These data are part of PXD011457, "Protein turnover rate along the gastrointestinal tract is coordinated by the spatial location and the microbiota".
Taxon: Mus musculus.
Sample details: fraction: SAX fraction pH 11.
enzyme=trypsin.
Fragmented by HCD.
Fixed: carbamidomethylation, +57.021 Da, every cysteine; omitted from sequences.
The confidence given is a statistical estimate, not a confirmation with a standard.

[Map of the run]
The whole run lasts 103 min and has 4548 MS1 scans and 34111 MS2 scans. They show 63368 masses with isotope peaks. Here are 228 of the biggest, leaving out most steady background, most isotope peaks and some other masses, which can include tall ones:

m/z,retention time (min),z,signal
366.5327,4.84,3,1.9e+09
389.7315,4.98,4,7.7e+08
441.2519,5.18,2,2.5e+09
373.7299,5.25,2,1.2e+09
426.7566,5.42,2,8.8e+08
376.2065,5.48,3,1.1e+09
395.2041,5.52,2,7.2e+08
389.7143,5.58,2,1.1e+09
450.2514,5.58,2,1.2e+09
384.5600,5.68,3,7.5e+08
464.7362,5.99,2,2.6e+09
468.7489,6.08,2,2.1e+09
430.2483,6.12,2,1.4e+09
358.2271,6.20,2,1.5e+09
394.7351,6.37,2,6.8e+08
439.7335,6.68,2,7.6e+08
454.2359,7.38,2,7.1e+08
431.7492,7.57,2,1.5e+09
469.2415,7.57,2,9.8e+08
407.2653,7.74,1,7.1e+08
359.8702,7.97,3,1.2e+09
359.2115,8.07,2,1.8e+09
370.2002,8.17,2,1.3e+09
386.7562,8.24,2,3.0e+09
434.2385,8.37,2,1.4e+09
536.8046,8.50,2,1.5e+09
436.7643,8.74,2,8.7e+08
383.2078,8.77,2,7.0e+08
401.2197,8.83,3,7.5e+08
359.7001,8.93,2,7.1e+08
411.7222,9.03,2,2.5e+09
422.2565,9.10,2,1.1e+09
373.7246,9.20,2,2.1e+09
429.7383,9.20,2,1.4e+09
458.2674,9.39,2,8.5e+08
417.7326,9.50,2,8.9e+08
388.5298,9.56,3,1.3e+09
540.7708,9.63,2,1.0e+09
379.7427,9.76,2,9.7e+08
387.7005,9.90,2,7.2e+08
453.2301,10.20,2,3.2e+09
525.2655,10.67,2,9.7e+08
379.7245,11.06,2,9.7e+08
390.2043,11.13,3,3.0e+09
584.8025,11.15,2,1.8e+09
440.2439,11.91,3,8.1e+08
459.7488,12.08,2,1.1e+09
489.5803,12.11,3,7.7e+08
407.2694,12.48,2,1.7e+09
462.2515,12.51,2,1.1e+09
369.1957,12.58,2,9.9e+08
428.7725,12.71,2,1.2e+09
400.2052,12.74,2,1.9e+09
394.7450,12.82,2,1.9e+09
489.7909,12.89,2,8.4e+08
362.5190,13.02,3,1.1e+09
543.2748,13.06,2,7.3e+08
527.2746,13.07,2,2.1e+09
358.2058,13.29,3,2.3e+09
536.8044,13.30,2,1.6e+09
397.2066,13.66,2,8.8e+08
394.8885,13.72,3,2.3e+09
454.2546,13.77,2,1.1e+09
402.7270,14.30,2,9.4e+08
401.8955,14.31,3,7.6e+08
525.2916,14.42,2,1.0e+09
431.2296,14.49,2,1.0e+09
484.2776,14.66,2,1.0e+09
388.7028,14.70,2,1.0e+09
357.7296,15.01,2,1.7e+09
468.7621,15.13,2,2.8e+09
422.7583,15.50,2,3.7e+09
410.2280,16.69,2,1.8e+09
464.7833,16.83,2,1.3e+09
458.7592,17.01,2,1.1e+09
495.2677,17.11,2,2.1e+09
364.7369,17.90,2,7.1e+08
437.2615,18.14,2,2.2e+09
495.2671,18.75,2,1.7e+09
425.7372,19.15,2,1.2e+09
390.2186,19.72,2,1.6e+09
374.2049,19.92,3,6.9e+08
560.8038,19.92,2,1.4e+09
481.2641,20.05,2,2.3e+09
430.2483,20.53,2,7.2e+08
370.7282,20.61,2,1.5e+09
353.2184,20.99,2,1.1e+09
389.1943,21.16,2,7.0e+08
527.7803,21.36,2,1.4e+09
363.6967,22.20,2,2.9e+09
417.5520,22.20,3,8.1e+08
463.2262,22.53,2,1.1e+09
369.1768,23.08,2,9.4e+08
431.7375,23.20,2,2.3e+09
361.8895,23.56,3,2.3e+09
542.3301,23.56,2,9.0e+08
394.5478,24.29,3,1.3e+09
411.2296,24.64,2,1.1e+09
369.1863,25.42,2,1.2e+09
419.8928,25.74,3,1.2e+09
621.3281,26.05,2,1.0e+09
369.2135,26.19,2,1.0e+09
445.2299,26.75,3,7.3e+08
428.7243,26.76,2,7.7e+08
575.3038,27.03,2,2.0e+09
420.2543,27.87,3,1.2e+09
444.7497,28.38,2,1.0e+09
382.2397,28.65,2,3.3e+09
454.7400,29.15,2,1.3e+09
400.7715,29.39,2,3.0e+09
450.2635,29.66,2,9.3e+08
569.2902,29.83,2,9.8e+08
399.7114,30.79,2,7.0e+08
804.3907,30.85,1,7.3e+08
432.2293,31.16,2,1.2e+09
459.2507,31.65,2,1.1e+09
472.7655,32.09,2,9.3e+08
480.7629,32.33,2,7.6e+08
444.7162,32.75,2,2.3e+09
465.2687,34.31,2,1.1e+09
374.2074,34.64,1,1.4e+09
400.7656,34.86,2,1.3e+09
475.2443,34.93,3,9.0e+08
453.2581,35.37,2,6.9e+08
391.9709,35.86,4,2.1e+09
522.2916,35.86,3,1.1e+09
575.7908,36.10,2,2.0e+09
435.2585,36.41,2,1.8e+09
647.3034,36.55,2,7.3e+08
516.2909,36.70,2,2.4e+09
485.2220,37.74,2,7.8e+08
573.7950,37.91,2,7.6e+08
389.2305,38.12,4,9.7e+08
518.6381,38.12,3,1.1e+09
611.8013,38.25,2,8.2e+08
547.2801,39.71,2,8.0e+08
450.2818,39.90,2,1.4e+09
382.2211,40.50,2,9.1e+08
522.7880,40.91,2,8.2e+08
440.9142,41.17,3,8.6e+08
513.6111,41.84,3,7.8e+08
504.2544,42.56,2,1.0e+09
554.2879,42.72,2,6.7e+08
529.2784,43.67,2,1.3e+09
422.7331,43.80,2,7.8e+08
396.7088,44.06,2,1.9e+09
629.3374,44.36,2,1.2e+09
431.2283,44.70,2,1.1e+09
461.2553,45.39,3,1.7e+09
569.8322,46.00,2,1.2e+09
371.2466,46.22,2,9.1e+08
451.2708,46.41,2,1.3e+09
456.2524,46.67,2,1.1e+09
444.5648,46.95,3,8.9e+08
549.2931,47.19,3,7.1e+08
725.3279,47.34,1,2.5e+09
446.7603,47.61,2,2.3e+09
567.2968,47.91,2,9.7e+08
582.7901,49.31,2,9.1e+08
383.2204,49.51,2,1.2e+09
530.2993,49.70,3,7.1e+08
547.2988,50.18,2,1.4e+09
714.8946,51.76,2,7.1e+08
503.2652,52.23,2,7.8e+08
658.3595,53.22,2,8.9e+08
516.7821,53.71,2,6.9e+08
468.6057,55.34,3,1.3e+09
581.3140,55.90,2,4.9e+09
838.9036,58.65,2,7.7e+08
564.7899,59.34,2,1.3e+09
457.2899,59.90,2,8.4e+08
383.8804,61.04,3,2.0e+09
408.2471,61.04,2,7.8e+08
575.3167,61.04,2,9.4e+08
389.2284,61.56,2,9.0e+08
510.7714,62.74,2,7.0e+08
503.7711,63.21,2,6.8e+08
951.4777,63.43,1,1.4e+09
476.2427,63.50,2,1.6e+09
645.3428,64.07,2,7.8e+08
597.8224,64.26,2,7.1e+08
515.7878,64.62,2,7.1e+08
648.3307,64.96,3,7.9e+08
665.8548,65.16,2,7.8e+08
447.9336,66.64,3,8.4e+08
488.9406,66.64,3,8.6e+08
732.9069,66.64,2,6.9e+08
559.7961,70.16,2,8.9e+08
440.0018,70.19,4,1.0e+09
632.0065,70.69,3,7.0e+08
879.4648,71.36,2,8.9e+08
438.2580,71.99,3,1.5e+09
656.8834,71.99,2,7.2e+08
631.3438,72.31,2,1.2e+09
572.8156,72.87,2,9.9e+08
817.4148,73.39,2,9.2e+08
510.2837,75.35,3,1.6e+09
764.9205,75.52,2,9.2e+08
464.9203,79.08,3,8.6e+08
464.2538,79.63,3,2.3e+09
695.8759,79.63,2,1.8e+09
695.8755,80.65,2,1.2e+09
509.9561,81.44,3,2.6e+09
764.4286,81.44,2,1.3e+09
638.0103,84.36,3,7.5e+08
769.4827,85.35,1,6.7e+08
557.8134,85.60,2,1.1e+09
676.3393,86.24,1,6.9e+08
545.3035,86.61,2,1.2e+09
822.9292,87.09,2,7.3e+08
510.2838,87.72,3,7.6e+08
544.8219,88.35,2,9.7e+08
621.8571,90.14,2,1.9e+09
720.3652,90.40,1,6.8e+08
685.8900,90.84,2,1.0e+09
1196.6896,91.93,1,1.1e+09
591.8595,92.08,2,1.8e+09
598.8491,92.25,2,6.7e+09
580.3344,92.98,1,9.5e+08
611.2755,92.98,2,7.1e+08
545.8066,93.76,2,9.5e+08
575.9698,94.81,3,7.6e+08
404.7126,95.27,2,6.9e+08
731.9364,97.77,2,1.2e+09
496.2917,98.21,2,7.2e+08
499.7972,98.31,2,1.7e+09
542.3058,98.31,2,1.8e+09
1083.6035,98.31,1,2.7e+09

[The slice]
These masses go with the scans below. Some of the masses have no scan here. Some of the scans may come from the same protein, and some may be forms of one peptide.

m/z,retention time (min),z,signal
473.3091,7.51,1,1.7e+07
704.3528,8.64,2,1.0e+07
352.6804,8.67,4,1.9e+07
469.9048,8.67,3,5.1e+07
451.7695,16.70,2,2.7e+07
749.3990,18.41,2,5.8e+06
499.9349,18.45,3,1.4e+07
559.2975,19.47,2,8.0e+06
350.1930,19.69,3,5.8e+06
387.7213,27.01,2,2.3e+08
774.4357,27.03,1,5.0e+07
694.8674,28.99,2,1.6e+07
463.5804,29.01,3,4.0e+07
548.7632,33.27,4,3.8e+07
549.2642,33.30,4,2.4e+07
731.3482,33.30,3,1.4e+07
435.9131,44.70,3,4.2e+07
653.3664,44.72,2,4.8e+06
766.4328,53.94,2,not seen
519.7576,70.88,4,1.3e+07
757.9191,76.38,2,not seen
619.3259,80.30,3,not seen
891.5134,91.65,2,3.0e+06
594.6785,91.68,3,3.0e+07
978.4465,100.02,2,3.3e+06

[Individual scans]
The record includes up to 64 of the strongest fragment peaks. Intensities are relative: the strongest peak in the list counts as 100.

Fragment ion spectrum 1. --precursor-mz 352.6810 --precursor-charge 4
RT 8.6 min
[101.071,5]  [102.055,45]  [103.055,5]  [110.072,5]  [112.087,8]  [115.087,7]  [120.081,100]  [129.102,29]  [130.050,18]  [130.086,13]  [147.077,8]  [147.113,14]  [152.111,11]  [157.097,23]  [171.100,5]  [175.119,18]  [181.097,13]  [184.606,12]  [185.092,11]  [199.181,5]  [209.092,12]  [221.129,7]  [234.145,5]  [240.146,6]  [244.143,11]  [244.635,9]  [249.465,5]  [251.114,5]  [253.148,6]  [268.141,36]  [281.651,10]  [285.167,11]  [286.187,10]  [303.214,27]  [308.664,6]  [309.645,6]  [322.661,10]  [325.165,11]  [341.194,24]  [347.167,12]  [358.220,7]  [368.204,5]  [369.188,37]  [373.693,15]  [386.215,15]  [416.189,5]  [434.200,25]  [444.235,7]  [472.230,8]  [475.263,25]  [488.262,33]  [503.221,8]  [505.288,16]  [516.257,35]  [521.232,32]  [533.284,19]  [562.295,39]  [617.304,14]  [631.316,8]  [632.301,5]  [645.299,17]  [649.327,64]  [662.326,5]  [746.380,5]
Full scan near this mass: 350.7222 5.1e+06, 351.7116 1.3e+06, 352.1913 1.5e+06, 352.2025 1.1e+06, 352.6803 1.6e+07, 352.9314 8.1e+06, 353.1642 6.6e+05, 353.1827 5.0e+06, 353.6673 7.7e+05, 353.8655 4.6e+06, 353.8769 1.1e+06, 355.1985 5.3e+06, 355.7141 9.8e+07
Top candidate: QRTFEPSSGDRK [0.99]
Source protein: Gasdermin-D (Gsdmd, Q9D8T2)
Fragment ions: 101.07 a1 | 102.06 imm(E) | 112.09 imm(R-NH3) | 120.08 imm(F) | 129.10 y1-H2O | 130.09 y1-NH3 | 147.11 y1 | 152.11 y2 2+ | 157.10 int(PS-CO) | 184.61 b3-H2O 2+ | 185.09 int(PS) | 249.47 y7 3+ | 268.14 b2-NH3 | 281.65 y5 2+ | 285.17 b2 | 286.19 y2-NH3 | 303.21 y2 | 322.66 b5-H2O 2+ | 325.17 y6 2+ | 358.22 a3 | 368.20 b3-H2O | 369.19 b3-NH3 | 373.69 y7 2+ | 386.22 b3 | 416.19 int(SGDR) | 475.26 y4 | 505.29 a4 | 516.26 b4-NH3 | 533.28 b4 | 562.30 y5 | 631.32 y6-H2O | 632.30 y6-NH3 | 645.30 b5-NH3 | 649.33 y6 | 662.33 b5 | 746.38 y7

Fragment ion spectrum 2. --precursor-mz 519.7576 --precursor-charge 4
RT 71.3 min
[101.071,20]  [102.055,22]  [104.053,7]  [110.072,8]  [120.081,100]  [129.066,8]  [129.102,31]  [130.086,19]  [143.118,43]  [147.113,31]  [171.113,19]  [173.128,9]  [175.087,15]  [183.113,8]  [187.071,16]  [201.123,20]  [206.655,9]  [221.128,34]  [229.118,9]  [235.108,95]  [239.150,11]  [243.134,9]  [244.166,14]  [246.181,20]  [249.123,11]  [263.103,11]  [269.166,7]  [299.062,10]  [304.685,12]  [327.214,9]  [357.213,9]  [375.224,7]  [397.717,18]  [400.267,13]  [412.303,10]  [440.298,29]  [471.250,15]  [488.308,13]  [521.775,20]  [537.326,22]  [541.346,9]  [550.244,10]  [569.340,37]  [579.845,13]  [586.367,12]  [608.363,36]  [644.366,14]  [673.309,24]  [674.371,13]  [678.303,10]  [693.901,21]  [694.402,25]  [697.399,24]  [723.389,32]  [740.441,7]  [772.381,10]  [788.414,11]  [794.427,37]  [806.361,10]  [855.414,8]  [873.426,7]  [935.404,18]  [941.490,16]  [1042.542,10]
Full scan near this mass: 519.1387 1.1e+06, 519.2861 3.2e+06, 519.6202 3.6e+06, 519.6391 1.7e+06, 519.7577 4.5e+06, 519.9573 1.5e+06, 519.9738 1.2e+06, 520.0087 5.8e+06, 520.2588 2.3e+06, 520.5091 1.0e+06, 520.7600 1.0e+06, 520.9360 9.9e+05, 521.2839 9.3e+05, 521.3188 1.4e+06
Top candidate: DFMRQAGEVTFADAHRPK [0.99]
Source protein: Serine/arginine-rich splicing factor 5 (Srsf5, O35326)
Fragment ions: 101.07 imm(Q) | 102.06 imm(E) | 104.05 imm(M) | 110.07 imm(H) | 120.08 imm(F) | 129.07 int(AG) | 129.10 y1-H2O | 130.09 y1-NH3 | 147.11 y1 | 173.13 int(VT-CO) | 183.11 int(VT-H2O) | 187.07 int(GE) | 201.12 int(VT) | 221.13 int(TF-CO) | 229.12 int(EV) | 235.11 a2 | 244.17 y2 | 249.12 int(TF) | 263.10 b2 | 269.17 y4 2+ | 304.69 y5 2+ | 397.72 y7 2+ | 400.27 y3 | 471.25 y8 2+ | 521.78 y9 2+ | 537.33 y4 | 550.24 b4 | 608.36 y5 | 678.30 b5 | 723.39 y6 | 794.43 y7 | 806.36 b7 | 935.40 b8 | 941.49 y8 | 1042.54 y9
Probable second peptide in the scan: VRALEQANGELEVK [z=3] - 246.18 y2 | 327.21 b3 | 375.22 y3 | 440.30 b4 | 488.31 y4 | 569.34 b5 | 674.37 y6 | 697.40 b6 | 788.41 y7

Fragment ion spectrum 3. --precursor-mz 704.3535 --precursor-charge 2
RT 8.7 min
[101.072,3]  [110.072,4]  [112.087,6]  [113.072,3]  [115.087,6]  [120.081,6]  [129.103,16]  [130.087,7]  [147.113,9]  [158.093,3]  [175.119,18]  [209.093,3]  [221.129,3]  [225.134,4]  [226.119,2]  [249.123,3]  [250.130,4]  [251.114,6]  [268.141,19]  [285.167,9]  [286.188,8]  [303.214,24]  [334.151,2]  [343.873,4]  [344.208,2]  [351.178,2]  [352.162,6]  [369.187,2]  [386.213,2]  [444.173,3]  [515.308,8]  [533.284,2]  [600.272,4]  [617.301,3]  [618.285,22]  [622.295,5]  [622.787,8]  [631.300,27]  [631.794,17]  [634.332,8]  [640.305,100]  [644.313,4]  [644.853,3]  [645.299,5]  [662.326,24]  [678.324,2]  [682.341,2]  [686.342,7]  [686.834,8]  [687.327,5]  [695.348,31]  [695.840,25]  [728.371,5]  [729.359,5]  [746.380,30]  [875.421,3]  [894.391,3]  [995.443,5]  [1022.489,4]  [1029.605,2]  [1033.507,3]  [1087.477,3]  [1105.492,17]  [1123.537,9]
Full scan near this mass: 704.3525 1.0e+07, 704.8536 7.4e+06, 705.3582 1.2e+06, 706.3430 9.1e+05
The same neutral mass as scan 1, in a different charge state and at about the same time. Shared peaks include scan 1's b2, b3, b4, b5, y1, y2 and y7.
Top candidate: QRTFEPSSGDRK [0.99]
Source protein: Gasdermin-D (Gsdmd, Q9D8T2)
Fragment ions: 101.07 a1 | 112.09 imm(R-NH3) | 120.08 imm(F) | 129.10 y1-H2O | 130.09 y1-NH3 | 147.11 y1 | 221.13 int(TF-CO) | 249.12 int(TF) | 268.14 b2-NH3 | 285.17 b2 | 286.19 y2-NH3 | 303.21 y2 | 369.19 b3-NH3 | 386.21 b3 | 444.17 int(PSSGD) | 533.28 b4 | 600.27 int(PSSGDR) | 622.30 b11-H2O 2+ | 622.79 b11-NH3 2+ | 631.30 b11 2+ | 634.33 a5 | 644.31 b5-H2O | 645.30 b5-NH3 | 662.33 b5 | 695.35 parent-H2O 2+ | 695.84 parent-NH3 2+ | 728.37 y7-H2O | 729.36 y7-NH3 | 746.38 y7 | 875.42 y8 | 1022.49 y9 | 1087.48 b10-H2O | 1105.49 b10 | 1123.54 y10

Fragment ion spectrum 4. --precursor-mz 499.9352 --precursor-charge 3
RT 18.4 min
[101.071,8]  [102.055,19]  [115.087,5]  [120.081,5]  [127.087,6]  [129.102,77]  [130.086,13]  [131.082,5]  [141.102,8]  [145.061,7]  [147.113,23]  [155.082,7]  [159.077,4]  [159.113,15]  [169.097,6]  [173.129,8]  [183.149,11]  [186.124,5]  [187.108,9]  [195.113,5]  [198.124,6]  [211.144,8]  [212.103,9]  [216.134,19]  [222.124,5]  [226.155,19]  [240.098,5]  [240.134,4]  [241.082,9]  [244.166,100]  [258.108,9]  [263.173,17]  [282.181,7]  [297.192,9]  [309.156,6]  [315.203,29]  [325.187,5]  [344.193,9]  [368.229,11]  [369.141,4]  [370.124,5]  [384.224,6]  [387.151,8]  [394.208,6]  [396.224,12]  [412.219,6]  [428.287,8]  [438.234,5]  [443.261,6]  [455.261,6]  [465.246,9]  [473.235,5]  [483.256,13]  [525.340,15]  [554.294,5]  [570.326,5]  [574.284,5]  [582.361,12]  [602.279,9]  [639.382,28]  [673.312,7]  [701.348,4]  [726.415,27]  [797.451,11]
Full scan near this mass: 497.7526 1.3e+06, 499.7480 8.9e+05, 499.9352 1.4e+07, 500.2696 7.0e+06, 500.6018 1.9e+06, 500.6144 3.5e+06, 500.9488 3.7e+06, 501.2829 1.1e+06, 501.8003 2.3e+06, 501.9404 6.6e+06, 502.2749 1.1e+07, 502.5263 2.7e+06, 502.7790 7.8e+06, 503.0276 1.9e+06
Top candidate: VSKQEEASGGPLAPK [0.99]
Source protein: Vasodilator-stimulated phosphoprotein (Vasp, P70460)
Fragment ions: 101.07 imm(Q) | 102.06 imm(E) | 127.09 int(GP-CO) | 129.10 y1-H2O | 130.09 y1-NH3 | 131.08 int(AS-CO) | 145.06 int(SG) | 147.11 y1 | 155.08 int(GP) | 159.08 int(AS) | 159.11 a2 | 169.10 b2-H2O | 183.15 int(PL-CO) | 187.11 b2 | 198.12 int(SK-H2O) | 211.14 int(PL) | 212.10 int(GGP) | 216.13 int(SK) | 226.16 y2-H2O | 240.10 int(QE-H2O) | 244.17 y2 | 258.11 int(QE) | 263.17 y5 2+ | 282.18 int(PLA) | 297.19 b3-H2O | 315.20 b3 | 325.19 int(GGPL) | 344.19 int(SKQ) | 369.14 int(QEE-H2O) | 387.15 int(QEE) | 428.29 y4 | 443.26 b4 | 473.24 int(SKQE) | 525.34 y5 | 554.29 b5-H2O | 582.36 y6 | 639.38 y7 | 701.35 b6 | 726.42 y8 | 797.45 y9

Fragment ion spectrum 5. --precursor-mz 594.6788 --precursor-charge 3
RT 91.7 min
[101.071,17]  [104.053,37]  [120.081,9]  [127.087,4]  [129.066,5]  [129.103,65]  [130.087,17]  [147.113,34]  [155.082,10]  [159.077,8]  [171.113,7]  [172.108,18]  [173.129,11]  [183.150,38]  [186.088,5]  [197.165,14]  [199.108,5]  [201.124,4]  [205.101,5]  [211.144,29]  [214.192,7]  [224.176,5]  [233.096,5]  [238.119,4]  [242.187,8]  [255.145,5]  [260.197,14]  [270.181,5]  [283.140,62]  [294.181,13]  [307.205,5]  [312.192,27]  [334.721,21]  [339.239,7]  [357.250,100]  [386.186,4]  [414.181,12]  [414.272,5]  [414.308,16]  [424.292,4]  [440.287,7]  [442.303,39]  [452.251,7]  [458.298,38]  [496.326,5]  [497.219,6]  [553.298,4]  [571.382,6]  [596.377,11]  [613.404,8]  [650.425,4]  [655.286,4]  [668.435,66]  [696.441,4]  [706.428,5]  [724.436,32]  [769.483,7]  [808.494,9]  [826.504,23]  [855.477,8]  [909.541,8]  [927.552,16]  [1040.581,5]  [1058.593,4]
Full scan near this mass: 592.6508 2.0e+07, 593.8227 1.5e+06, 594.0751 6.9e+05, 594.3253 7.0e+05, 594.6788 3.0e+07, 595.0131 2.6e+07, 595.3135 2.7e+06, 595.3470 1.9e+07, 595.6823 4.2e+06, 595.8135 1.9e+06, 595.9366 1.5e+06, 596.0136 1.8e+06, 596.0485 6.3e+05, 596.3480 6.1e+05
Top candidate: KISLPGQMTGTPITPLK [0.99]
Source protein: Golgi reassembly-stacking protein 2 (Gorasp2, Q99JX3)
Fragment ions: 101.07 imm(Q) | 104.05 imm(M) | 127.09 int(PG-CO) | 129.10 y1-H2O | 130.09 y1-NH3 | 147.11 y1 | 155.08 int(PG) | 159.08 int(TG) | 171.11 int(TP-CO) | 173.13 int(IS-CO) | 183.15 int(LP-CO) | 186.09 int(GQ) | 199.11 int(TP) | 201.12 int(IS) | 205.10 int(MT-CO) | 211.14 int(LP) | 214.19 a2 | 224.18 b2-H2O | 233.10 int(MT) | 242.19 b2 | 260.20 y2 | 270.18 b5 2+ | 283.14 int(PGQ) | 312.19 b3-NH3 | 334.72 y6 2+ | 339.24 y3-H2O | 357.25 y3 | 414.18 int(PGQM) | 414.31 a4 | 424.29 b4-H2O | 440.29 y4-H2O | 442.30 b4 | 458.30 y4 | 571.38 y5 | 596.38 b6 | 650.43 y6-H2O | 668.44 y6 | 696.44 a7 | 706.43 b7-H2O | 724.44 b7 | 769.48 y7 | 808.49 y8-H2O | 826.50 y8 | 855.48 b8 | 909.54 y9-H2O | 927.55 y9 | 1040.58 y10-H2O | 1058.59 y10

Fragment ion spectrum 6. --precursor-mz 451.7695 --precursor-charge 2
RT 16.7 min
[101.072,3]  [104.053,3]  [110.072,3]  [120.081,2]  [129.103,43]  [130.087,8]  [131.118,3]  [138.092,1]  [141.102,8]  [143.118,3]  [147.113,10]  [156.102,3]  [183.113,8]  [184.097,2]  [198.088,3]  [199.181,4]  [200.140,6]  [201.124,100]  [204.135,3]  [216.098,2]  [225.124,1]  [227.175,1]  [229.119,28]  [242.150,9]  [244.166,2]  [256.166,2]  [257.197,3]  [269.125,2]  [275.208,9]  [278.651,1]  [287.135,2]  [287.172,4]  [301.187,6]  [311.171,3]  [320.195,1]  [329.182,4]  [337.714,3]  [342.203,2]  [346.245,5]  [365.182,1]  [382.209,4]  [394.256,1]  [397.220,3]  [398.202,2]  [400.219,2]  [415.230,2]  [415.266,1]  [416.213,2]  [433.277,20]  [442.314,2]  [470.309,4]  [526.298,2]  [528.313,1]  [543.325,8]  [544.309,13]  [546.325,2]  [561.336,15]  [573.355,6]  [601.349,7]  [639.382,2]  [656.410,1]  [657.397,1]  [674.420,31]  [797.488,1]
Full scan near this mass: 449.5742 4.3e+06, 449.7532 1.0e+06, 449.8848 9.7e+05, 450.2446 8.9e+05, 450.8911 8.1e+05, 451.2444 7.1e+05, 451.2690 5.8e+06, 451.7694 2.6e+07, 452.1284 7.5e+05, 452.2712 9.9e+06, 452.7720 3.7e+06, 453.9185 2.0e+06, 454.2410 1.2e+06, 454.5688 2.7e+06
Top candidate: DLLQSAKK [0.99]
Source protein: Amino acid transporter heavy chain SLC3A2 (Slc3a2, P10852)
Fragment ions: 101.07 imm(Q) | 129.10 y1-H2O | 130.09 y1-NH3 | 147.11 y1 | 198.09 int(QS-H2O) | 199.18 int(LL-CO) | 200.14 int(AK) | 201.12 a2 | 216.10 int(QS) | 227.18 int(LL) | 229.12 b2 | 242.15 int(LQ) | 257.20 y2-H2O | 269.13 int(QSA-H2O) | 275.21 y2 | 287.14 int(QSA) | 287.17 int(SAK) | 311.17 int(LQS-H2O) | 329.18 int(LQS) | 337.71 y6 2+ | 342.20 b3 | 346.25 y3 | 394.26 y7 2+ | 400.22 int(LQSA) | 415.23 int(QSAK) | 415.27 y4-H2O | 433.28 y4 | 543.33 y5-H2O | 544.31 y5-NH3 | 561.34 y5 | 656.41 y6-H2O | 657.40 y6-NH3 | 674.42 y6

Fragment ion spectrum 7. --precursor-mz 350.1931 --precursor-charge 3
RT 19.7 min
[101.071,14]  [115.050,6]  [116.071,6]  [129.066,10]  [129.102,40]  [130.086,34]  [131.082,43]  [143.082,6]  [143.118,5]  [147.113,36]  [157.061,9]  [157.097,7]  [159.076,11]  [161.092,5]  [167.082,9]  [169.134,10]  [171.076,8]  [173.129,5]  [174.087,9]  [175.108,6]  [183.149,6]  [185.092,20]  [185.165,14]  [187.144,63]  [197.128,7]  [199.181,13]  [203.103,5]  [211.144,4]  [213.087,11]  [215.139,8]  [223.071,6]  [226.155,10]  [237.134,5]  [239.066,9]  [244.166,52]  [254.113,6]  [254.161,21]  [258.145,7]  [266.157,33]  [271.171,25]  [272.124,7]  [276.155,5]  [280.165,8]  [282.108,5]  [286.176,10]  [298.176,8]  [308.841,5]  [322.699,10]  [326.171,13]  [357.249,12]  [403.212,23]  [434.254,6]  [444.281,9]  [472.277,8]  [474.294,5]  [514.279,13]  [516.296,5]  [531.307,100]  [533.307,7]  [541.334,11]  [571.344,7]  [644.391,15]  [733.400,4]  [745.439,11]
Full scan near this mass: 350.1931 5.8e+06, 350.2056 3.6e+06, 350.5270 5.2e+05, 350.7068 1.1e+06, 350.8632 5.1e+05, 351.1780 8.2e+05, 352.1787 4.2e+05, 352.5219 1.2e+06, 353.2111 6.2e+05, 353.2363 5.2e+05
Top candidate: NSTTLPRMK picked at isotope +1 [0.99]
Source protein: Vasodilator-stimulated phosphoprotein (Vasp, P70460)
Fragment ions: 129.10 y1-H2O | 130.09 y1-NH3 | 147.11 y1 | 174.09 a2 | 266.16 y4 2+ | 322.70 y5 2+ | 434.25 y3 | 514.28 y4-NH3 | 531.31 y4 | 644.39 y5 | 745.44 y6

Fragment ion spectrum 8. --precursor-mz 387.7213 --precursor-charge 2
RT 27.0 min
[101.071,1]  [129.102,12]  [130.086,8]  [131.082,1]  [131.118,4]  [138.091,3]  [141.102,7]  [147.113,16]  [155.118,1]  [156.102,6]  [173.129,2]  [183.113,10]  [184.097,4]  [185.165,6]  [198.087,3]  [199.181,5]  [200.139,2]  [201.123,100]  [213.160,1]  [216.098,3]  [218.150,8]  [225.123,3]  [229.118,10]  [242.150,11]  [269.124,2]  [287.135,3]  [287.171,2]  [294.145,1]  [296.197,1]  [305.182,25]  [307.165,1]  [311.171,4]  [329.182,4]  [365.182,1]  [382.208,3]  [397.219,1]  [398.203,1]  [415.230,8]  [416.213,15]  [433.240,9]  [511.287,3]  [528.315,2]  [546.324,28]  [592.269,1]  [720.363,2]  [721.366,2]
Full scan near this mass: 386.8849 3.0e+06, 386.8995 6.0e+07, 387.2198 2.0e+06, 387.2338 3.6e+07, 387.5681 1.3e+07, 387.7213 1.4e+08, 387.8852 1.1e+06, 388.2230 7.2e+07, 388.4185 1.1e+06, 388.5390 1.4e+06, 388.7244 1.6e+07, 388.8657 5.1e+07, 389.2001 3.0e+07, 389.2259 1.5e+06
Compared with scan 6, the neutral mass is about 128.10 Da lighter. Shared peaks include scan 6's b2 and y1. Moved by the same mass: that scan's y3 to 218.15 (y2 here), y4 to 305.18 (y3 here), y5 to 433.24 (y4 here), y6 to 546.32 (y5 here).
Top candidate: DLLQSAK [0.99]
Source protein: Amino acid transporter heavy chain SLC3A2 (Slc3a2, P10852)
Fragment ions: 101.07 imm(Q) | 129.10 y1-H2O | 130.09 y1-NH3 | 147.11 y1 | 198.09 int(QS-H2O) | 200.14 y2-H2O | 201.12 a2 | 216.10 int(QS) | 218.15 y2 | 229.12 b2 | 242.15 int(LQ) | 269.12 int(QSA-H2O) | 287.14 int(QSA) | 287.17 y3-H2O | 305.18 y3 | 311.17 int(LQS-H2O) | 329.18 int(LQS) | 415.23 y4-H2O | 416.21 y4-NH3 | 433.24 y4 | 528.32 y5-H2O | 546.32 y5

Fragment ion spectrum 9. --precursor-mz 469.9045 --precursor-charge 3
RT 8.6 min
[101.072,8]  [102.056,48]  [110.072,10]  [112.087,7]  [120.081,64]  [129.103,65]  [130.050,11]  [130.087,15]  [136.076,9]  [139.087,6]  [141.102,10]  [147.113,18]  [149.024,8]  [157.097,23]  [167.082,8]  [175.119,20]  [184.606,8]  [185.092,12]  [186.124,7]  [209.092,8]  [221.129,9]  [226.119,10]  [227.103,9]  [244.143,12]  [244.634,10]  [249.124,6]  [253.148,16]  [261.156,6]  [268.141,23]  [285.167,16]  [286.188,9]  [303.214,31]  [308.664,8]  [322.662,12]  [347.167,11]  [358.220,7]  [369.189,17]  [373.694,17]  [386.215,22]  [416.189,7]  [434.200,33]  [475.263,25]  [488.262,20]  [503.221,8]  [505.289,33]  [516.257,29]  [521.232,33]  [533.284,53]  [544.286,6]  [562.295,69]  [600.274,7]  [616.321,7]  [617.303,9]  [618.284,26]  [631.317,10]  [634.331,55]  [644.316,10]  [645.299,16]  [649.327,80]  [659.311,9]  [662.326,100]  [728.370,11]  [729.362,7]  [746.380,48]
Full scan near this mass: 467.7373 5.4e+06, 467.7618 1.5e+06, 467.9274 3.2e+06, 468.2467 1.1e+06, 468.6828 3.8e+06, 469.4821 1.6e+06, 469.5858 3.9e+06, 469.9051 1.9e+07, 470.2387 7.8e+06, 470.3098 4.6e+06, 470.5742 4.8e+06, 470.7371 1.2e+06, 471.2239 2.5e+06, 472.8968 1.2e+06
Same neutral mass as scan 3, at another charge and at about the same time. Recurring here: that scan's b2, b3, b4, b5, y1, y2 and y7.
Top candidate: QRTFEPSSGDRK [0.99]
Source protein: Gasdermin-D (Gsdmd, Q9D8T2)
Fragment ions: 101.07 a1 | 102.06 imm(E) | 112.09 imm(R-NH3) | 120.08 imm(F) | 129.10 y1-H2O | 130.09 y1-NH3 | 147.11 y1 | 157.10 int(PS-CO) | 167.08 int(PS-H2O) | 184.61 b3-H2O 2+ | 185.09 int(PS) | 209.09 int(EP-H2O) | 221.13 int(TF-CO) | 227.10 int(EP) | 249.12 int(TF) | 268.14 b2-NH3 | 285.17 b2 | 286.19 y2-NH3 | 303.21 y2 | 322.66 b5-H2O 2+ | 358.22 a3 | 369.19 b3-NH3 | 373.69 y7 2+ | 386.22 b3 | 416.19 int(SGDR) | 475.26 y4 | 505.29 a4 | 516.26 b4-NH3 | 533.28 b4 | 544.29 y5-H2O | 562.30 y5 | 600.27 int(PSSGDR) | 631.32 y6-H2O | 634.33 a5 | 644.32 b5-H2O | 645.30 b5-NH3 | 649.33 y6 | 662.33 b5 | 728.37 y7-H2O | 746.38 y7

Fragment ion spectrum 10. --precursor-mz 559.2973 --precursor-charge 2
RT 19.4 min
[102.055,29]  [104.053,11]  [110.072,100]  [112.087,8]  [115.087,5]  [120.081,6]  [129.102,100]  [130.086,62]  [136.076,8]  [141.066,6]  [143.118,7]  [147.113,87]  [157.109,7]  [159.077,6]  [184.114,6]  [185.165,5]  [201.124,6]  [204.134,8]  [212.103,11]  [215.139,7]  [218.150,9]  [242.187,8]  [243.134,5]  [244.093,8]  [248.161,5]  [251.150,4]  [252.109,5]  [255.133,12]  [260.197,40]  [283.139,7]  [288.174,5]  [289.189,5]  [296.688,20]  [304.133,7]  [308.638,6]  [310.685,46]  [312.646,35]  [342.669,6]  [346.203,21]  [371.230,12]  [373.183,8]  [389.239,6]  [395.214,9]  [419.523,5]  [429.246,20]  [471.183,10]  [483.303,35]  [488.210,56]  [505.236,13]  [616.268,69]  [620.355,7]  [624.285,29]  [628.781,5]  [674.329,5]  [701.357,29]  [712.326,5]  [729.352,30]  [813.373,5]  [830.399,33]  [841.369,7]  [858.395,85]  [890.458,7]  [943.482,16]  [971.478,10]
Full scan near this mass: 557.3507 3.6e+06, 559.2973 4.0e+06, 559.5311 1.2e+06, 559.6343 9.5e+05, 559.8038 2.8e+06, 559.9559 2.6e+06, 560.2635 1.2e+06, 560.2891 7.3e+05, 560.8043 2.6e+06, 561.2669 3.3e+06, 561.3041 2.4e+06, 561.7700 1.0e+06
Top candidate: RSEDQIELK [0.95]
Source protein: Regulation of nuclear pre-mRNA domain-containing protein 2 (Rprd2, Q6NXI6)
Fragment ions: 102.06 imm(E) | 112.09 imm(R-NH3) | 129.10 y1-H2O | 130.09 y1-NH3 | 147.11 y1 | 215.14 int(IE-CO) | 242.19 y2-H2O | 243.13 int(IE) | 244.09 int(DQ) | 260.20 y2 | 308.64 b5 2+ | 371.23 y3-H2O | 373.18 b3 | 389.24 y3 | 471.18 b4-NH3 | 488.21 b4 | 616.27 b5 | 701.36 a6 | 712.33 b6-NH3 | 729.35 b6 | 830.40 a7 | 841.37 b7-NH3 | 858.40 b7 | 943.48 a8 | 971.48 b8

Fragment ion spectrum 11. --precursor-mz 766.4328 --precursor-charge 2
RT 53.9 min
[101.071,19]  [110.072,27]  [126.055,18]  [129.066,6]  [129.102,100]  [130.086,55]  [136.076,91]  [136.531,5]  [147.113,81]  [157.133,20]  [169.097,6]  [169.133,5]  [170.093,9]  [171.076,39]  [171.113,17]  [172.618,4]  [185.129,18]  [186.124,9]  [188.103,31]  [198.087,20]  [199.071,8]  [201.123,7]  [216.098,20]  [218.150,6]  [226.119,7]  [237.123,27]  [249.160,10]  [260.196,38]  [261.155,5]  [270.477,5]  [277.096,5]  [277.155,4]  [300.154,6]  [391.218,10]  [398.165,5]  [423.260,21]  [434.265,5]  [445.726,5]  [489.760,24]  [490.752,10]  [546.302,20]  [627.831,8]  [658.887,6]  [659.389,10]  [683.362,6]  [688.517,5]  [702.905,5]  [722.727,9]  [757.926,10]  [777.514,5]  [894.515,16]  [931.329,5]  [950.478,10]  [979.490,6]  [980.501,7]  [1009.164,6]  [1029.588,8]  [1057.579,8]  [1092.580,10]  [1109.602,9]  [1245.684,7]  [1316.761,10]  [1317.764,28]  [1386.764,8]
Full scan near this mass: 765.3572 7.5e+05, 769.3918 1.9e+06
Top candidate: QSPTLQRNALYIK [0.90]
Source protein: Ubiquitin carboxyl-terminal hydrolase 14 (Usp14, Q9JMA1)
Fragment ions: 101.07 a1 | 129.10 y1-H2O | 130.09 y1-NH3 | 136.08 imm(Y) | 147.11 y1 | 157.13 int(AL-CO) | 185.13 int(AL) | 188.10 a2 | 198.09 b2-H2O | 199.07 b2-NH3 | 216.10 b2 | 249.16 int(LY-CO) | 260.20 y2 | 277.16 int(LY) | 423.26 y3 | 489.76 b9-H2O 2+ | 546.30 b10-H2O 2+ | 627.83 b11-H2O 2+ | 658.89 y11 2+ | 659.39 y11 2+ M+1 | 757.93 parent-NH3 2+ | 979.49 b9-NH3 | 980.50 b9-NH3 M+1 | 1092.58 b10-NH3 | 1109.60 b10 | 1316.76 y11 | 1386.76 y12-NH3

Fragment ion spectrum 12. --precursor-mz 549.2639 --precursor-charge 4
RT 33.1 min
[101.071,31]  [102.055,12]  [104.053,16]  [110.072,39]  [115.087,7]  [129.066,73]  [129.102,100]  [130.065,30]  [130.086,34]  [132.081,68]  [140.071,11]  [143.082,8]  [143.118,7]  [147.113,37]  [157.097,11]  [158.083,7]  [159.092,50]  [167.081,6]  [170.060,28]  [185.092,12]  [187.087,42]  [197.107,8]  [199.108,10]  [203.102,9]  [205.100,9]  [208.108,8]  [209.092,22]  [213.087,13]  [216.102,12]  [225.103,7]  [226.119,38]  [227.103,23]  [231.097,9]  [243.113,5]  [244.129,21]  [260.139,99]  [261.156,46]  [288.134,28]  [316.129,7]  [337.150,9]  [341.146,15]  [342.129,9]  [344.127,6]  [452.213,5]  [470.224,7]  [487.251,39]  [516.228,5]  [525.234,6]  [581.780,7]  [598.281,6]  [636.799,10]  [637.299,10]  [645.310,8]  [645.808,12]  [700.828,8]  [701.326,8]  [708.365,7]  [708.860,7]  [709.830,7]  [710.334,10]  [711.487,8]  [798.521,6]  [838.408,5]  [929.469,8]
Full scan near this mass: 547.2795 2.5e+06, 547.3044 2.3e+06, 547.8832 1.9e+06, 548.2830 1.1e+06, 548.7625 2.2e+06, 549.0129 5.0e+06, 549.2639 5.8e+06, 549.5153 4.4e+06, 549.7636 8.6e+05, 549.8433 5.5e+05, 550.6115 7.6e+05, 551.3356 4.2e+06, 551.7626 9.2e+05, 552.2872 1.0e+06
Top candidate: TWETMQHERHLQQPENK picked at isotope +2 [0.85]
Source protein: Gasdermin-D (Gsdmd, Q9D8T2)
Fragment ions: 101.07 imm(Q) | 102.06 imm(E) | 104.05 imm(M) | 110.07 imm(H) | 129.10 y1-H2O | 130.09 y1-NH3 | 147.11 y1 | 159.09 imm(W) | 187.09 y3-NH3 2+ | 244.13 y4 2+ | 260.14 a2 | 261.16 y2 | 288.13 b2 | 341.15 int(PEN) | 470.22 y4-NH3 | 487.25 y4 | 598.28 y5-NH3 | 708.37 y11 2+ | 708.86 y11 2+ M+1

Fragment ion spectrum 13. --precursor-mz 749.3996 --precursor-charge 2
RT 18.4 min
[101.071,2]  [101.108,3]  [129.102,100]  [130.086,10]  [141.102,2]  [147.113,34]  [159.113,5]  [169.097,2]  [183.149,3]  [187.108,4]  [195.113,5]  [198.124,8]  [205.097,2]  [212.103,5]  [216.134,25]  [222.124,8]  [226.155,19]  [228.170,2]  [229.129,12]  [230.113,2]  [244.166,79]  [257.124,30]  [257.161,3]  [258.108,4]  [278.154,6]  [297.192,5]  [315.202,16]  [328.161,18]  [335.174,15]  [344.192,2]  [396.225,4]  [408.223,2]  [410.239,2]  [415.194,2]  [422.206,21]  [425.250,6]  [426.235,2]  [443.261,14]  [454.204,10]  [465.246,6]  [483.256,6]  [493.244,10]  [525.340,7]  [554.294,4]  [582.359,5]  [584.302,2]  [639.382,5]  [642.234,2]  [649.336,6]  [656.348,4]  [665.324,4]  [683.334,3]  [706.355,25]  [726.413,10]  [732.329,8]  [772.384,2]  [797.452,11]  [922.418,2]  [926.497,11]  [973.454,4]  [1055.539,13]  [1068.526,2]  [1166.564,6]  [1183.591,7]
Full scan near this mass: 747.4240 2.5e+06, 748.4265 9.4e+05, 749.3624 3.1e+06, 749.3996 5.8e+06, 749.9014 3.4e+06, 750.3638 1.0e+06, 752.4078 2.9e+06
Same neutral mass as scan 4, at another charge and at about the same time. The peaks in common include that scan's b4, y1, y2, y5, y6, y7, y8 and y9.
Top candidate: VSKQEEASGGPLAPK [0.99]
Source protein: Vasodilator-stimulated phosphoprotein (Vasp, P70460)
Fragment ions: 101.07 imm(Q) | 101.11 imm(K) | 129.10 y1-H2O | 130.09 y1-NH3 | 147.11 y1 | 159.11 a2 | 169.10 b2-H2O | 187.11 b2 | 198.12 int(SK-H2O) | 212.10 int(GGP) | 216.13 int(SK) | 226.16 y2-H2O | 230.11 int(QE-CO) | 244.17 y2 | 257.16 int(KQ) | 258.11 int(QE) | 297.19 b3-H2O | 315.20 b3 | 344.19 int(SKQ) | 425.25 b4-H2O | 426.24 b4-NH3 | 443.26 b4 | 525.34 y5 | 554.29 b5-H2O | 582.36 y6 | 639.38 y7 | 656.35 y13 2+ | 683.33 b6-H2O | 726.41 y8 | 772.38 b7 | 797.45 y9 | 926.50 y10 | 973.45 b10 | 1055.54 y11 | 1166.56 b12-NH3 | 1183.59 b12

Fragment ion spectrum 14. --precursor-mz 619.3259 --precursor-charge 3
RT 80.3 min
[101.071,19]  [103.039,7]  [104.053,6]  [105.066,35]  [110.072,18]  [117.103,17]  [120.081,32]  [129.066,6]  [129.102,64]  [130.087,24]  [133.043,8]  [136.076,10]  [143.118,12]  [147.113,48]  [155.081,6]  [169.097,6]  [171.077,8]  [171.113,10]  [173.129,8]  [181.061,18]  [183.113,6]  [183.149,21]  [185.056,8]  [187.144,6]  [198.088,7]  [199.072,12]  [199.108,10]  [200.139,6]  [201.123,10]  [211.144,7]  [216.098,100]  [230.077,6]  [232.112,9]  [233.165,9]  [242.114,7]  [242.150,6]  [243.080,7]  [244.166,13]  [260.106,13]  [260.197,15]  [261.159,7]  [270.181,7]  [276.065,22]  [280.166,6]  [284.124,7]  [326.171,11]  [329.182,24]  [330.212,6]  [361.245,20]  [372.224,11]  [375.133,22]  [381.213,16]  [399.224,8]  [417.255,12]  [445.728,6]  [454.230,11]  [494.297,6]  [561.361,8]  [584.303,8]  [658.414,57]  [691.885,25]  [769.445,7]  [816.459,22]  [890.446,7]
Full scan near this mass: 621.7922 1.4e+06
Top candidate: VCDVPLDQLPRSESLK [0.90]
Source protein: Bisphosphoglycerate mutase (Bpgm, P15327)
Fragment ions: 101.07 imm(Q) | 129.10 y1-H2O | 130.09 y1-NH3 | 133.04 imm(C(cam)) | 147.11 y1 | 232.11 a2 | 260.11 b2 | 260.20 y2 | 375.13 b3 | 691.89 y12 2+ | 816.46 y7

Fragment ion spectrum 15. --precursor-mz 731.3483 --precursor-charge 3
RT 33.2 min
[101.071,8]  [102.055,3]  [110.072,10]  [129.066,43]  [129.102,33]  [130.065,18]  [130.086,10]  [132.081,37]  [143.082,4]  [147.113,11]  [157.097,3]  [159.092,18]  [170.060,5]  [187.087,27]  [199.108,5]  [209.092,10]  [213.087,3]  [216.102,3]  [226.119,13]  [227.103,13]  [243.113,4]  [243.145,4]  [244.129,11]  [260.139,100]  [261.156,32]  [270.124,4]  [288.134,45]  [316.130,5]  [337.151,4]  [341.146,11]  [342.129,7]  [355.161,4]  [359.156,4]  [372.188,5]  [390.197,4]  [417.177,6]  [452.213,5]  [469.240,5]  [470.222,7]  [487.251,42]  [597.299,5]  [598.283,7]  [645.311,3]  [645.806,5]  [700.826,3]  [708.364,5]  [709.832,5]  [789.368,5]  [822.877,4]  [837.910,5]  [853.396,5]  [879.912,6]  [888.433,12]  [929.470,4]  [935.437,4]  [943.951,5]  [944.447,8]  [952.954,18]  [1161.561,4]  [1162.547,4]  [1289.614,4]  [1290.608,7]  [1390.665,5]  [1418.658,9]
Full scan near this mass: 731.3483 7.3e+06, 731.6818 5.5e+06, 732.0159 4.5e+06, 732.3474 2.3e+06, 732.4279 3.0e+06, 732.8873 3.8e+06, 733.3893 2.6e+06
Top candidate: TWETMQHERHLQQPENK [0.99]
Source protein: Gasdermin-D (Gsdmd, Q9D8T2)
Fragment ions: 101.07 imm(Q) | 102.06 imm(E) | 110.07 imm(H) | 129.10 y1-H2O | 130.09 y1-NH3 | 147.11 y1 | 159.09 imm(W) | 187.09 y3-NH3 2+ | 199.11 int(PE-CO) | 209.09 int(PE-H2O) | 226.12 int(QP) | 227.10 int(PE) | 243.15 y2-H2O | 244.13 y4 2+ | 260.14 a2 | 261.16 y2 | 270.12 b2-H2O | 288.13 b2 | 316.13 int(WE) | 337.15 int(QPE-H2O) | 341.15 int(PEN) | 355.16 int(QPE) | 372.19 y6 2+ | 390.20 y3 | 417.18 b3 | 469.24 y4-H2O | 470.22 y4-NH3 | 487.25 y4 | 597.30 y5-H2O | 598.28 y5-NH3 | 708.36 y11 2+ | 789.37 b12 2+ | 837.91 y13 2+ | 853.40 b13 2+ | 879.91 y14-NH3 2+ | 888.43 y14 2+ | 943.95 y15-H2O 2+ | 944.45 y15-NH3 2+ | 952.95 y15 2+

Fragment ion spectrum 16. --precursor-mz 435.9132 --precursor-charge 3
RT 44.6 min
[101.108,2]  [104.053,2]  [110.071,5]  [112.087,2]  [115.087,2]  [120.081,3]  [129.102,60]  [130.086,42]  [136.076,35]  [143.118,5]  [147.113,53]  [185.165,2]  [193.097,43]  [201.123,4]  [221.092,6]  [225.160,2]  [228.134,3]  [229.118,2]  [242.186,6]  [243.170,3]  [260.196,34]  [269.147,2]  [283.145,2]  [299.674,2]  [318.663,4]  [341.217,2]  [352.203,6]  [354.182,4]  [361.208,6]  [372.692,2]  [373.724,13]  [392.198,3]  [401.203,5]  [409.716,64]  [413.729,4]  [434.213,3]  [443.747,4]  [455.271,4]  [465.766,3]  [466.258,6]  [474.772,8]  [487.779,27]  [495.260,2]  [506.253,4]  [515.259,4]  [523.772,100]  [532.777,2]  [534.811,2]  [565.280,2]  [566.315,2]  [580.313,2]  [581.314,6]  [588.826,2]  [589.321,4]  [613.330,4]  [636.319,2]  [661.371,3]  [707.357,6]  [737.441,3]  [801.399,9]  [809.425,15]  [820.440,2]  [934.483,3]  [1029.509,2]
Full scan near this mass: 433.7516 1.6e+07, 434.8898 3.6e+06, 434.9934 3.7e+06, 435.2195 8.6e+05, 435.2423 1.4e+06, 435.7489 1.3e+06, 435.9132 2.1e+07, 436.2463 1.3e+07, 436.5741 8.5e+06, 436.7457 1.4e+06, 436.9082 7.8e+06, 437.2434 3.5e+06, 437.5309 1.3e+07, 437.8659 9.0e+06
Top candidate: GYGRIRDIDLK [0.99]
Source protein: Serine/arginine-rich splicing factor 5 (Srsf5, O35326)
Fragment ions: 101.11 imm(K) | 112.09 imm(R-NH3) | 129.10 y1-H2O | 130.09 y1-NH3 | 136.08 imm(Y) | 147.11 y1 | 193.10 a2 | 201.12 int(DI-CO) | 221.09 b2 | 229.12 int(DI) | 242.19 y2-H2O | 243.17 y2-NH3 | 260.20 y2 | 352.20 b6 2+ | 401.20 b7-NH3 2+ | 409.72 b7 2+ | 434.21 b4 | 466.26 b8 2+ | 515.26 b9-NH3 2+ | 523.77 b9 2+ | 534.81 y9-NH3 2+ | 580.31 b10 2+ | 801.40 b7-NH3 | 1029.51 b9-NH3

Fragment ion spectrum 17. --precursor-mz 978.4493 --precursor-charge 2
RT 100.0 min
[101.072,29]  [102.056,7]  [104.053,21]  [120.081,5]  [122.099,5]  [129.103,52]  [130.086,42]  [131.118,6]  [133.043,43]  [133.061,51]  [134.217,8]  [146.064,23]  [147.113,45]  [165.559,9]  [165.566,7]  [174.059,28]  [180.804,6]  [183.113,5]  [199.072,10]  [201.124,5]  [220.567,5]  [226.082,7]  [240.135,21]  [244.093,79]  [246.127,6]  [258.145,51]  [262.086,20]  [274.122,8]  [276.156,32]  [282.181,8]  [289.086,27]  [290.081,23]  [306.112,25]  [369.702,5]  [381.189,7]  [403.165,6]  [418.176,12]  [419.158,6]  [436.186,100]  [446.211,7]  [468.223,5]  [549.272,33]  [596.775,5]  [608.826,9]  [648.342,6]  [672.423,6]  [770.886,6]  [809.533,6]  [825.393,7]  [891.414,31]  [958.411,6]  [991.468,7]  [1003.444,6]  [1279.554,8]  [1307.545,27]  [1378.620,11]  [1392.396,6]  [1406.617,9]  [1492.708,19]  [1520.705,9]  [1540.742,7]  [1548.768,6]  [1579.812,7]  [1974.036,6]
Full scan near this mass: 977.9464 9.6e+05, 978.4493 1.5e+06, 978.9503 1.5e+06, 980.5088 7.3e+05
Top candidate: no peptide assigned

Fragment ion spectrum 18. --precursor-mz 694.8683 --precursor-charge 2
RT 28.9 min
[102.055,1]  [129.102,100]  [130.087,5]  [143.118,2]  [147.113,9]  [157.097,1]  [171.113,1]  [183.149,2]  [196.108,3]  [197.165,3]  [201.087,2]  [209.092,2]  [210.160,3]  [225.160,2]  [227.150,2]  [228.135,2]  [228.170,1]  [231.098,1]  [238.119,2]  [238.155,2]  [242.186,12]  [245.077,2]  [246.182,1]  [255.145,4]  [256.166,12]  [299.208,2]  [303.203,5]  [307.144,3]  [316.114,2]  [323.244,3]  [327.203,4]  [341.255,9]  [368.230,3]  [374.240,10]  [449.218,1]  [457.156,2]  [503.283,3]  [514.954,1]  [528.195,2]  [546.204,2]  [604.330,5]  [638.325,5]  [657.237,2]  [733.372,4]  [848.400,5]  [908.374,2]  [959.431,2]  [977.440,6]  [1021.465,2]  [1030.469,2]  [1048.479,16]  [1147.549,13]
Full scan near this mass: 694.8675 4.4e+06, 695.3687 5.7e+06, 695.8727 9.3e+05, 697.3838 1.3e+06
Top candidate: IKVAEDETEAGVK [0.99]
Source protein: Amino acid transporter heavy chain SLC3A2 (Slc3a2, P10852)
Fragment ions: 102.06 imm(E) | 129.10 y1-H2O | 130.09 y1-NH3 | 147.11 y1 | 225.16 b2-NH3 | 228.14 int(AGV) | 228.17 y2-H2O | 242.19 b2 | 246.18 y2 | 299.21 int(KVA) | 303.20 y3 | 316.11 int(AED) | 323.24 b3-H2O | 341.26 b3 | 374.24 y4 | 503.28 y5 | 604.33 y6 | 638.33 y12 2+ | 733.37 y7 | 848.40 y8 | 959.43 y9-H2O | 977.44 y9 | 1030.47 y10-H2O | 1048.48 y10 | 1147.55 y11

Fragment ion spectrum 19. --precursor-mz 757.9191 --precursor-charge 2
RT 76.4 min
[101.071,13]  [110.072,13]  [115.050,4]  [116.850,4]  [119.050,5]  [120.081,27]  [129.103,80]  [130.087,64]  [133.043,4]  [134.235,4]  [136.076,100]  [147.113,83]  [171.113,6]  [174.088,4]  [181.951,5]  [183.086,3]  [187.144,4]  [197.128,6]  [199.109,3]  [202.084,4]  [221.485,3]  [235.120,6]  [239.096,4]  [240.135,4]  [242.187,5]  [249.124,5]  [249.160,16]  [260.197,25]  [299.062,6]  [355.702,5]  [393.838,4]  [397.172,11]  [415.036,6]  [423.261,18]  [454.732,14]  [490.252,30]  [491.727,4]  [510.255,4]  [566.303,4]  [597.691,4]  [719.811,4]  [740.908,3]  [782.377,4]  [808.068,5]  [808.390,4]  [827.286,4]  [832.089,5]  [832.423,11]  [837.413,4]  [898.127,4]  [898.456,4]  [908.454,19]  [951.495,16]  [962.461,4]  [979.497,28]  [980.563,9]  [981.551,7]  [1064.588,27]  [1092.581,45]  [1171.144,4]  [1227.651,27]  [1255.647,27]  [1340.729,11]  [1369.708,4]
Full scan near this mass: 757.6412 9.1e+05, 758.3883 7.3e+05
Relative to scan 11, this peptide measures about 17.03 Da lighter. Recurring here: scan 11's y1, y2 and y3. Moved by the same mass: scan 11's b10 to 1092.58.
Top candidate: (pyro)-QSPTLQRNALYIK [0.95]
Source protein: Ubiquitin carboxyl-terminal hydrolase 14 (Usp14, Q9JMA1)
Fragment ions: 101.07 imm(Q) | 129.10 y1-H2O | 130.09 y1-NH3 | 136.08 imm(Y) | 147.11 y1 | 171.11 int(PT-CO) | 199.11 int(PT) | 242.19 y2-H2O | 260.20 y2 | 397.17 b4 | 423.26 y3 | 454.73 b8 2+ | 490.25 b9 2+ | 510.26 b5 | 908.45 b8 | 962.46 b9-NH3 | 979.50 b9 | 1064.59 a10 | 1092.58 b10 | 1227.65 a11 | 1255.65 b11

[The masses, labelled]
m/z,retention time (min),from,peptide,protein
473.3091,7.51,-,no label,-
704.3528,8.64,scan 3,QRTFEPSSGDRK,Gsdmd
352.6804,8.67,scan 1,QRTFEPSSGDRK,Gsdmd
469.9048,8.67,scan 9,QRTFEPSSGDRK,Gsdmd
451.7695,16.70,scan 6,DLLQSAKK,Slc3a2
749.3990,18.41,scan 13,VSKQEEASGGPLAPK,Vasp
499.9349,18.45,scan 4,VSKQEEASGGPLAPK,Vasp
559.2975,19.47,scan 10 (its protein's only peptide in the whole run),RSEDQIELK,Rprd2 (rests on one peptide)
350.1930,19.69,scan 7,NSTTLPRMK picked at isotope +1,Vasp
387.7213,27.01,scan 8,DLLQSAK,Slc3a2
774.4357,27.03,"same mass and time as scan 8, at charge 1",DLLQSAK,Slc3a2
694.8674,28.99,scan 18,IKVAEDETEAGVK,Slc3a2
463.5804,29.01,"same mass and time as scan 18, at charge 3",IKVAEDETEAGVK,Slc3a2
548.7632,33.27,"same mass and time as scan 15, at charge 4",TWETMQHERHLQQPENK,Gsdmd
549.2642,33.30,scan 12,TWETMQHERHLQQPENK picked at isotope +2,Gsdmd
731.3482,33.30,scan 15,TWETMQHERHLQQPENK,Gsdmd
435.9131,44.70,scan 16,GYGRIRDIDLK,Srsf5
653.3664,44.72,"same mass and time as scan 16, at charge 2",GYGRIRDIDLK,Srsf5
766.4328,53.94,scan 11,QSPTLQRNALYIK,Usp14
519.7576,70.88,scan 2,DFMRQAGEVTFADAHRPK,Srsf5
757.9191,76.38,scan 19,(pyro)-QSPTLQRNALYIK,Usp14
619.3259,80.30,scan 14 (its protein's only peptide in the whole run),VCDVPLDQLPRSESLK,Bpgm (rests on one peptide)
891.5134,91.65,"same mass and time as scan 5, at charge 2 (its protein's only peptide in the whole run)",KISLPGQMTGTPITPLK,Gorasp2 (rests on one peptide)
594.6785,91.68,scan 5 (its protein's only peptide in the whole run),KISLPGQMTGTPITPLK,Gorasp2 (rests on one peptide)
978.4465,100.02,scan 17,no label,-

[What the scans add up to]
- Scans 1, 3, 9, 12 and 15: 2 peptides of Gasdermin-D (Gsdmd, Q9D8T2). These scans cover residues 130-146 and 238-249 of its 487 residues.
- Scans 2 and 16: 2 peptides of Serine/arginine-rich splicing factor 5 (Srsf5, O35326). These scans cover residues 26-36 and 126-143 of its 269 residues.
- Scans 4, 7 and 13: 2 peptides of Vasodilator-stimulated phosphoprotein (Vasp, P70460). These scans cover residues 234-248 and 308-316 of its 375 residues.
- Scans 6, 8 and 18: 3 peptides of Amino acid transporter heavy chain SLC3A2 (Slc3a2, P10852). These scans cover residues 41-53 and 185-192 of its 526 residues.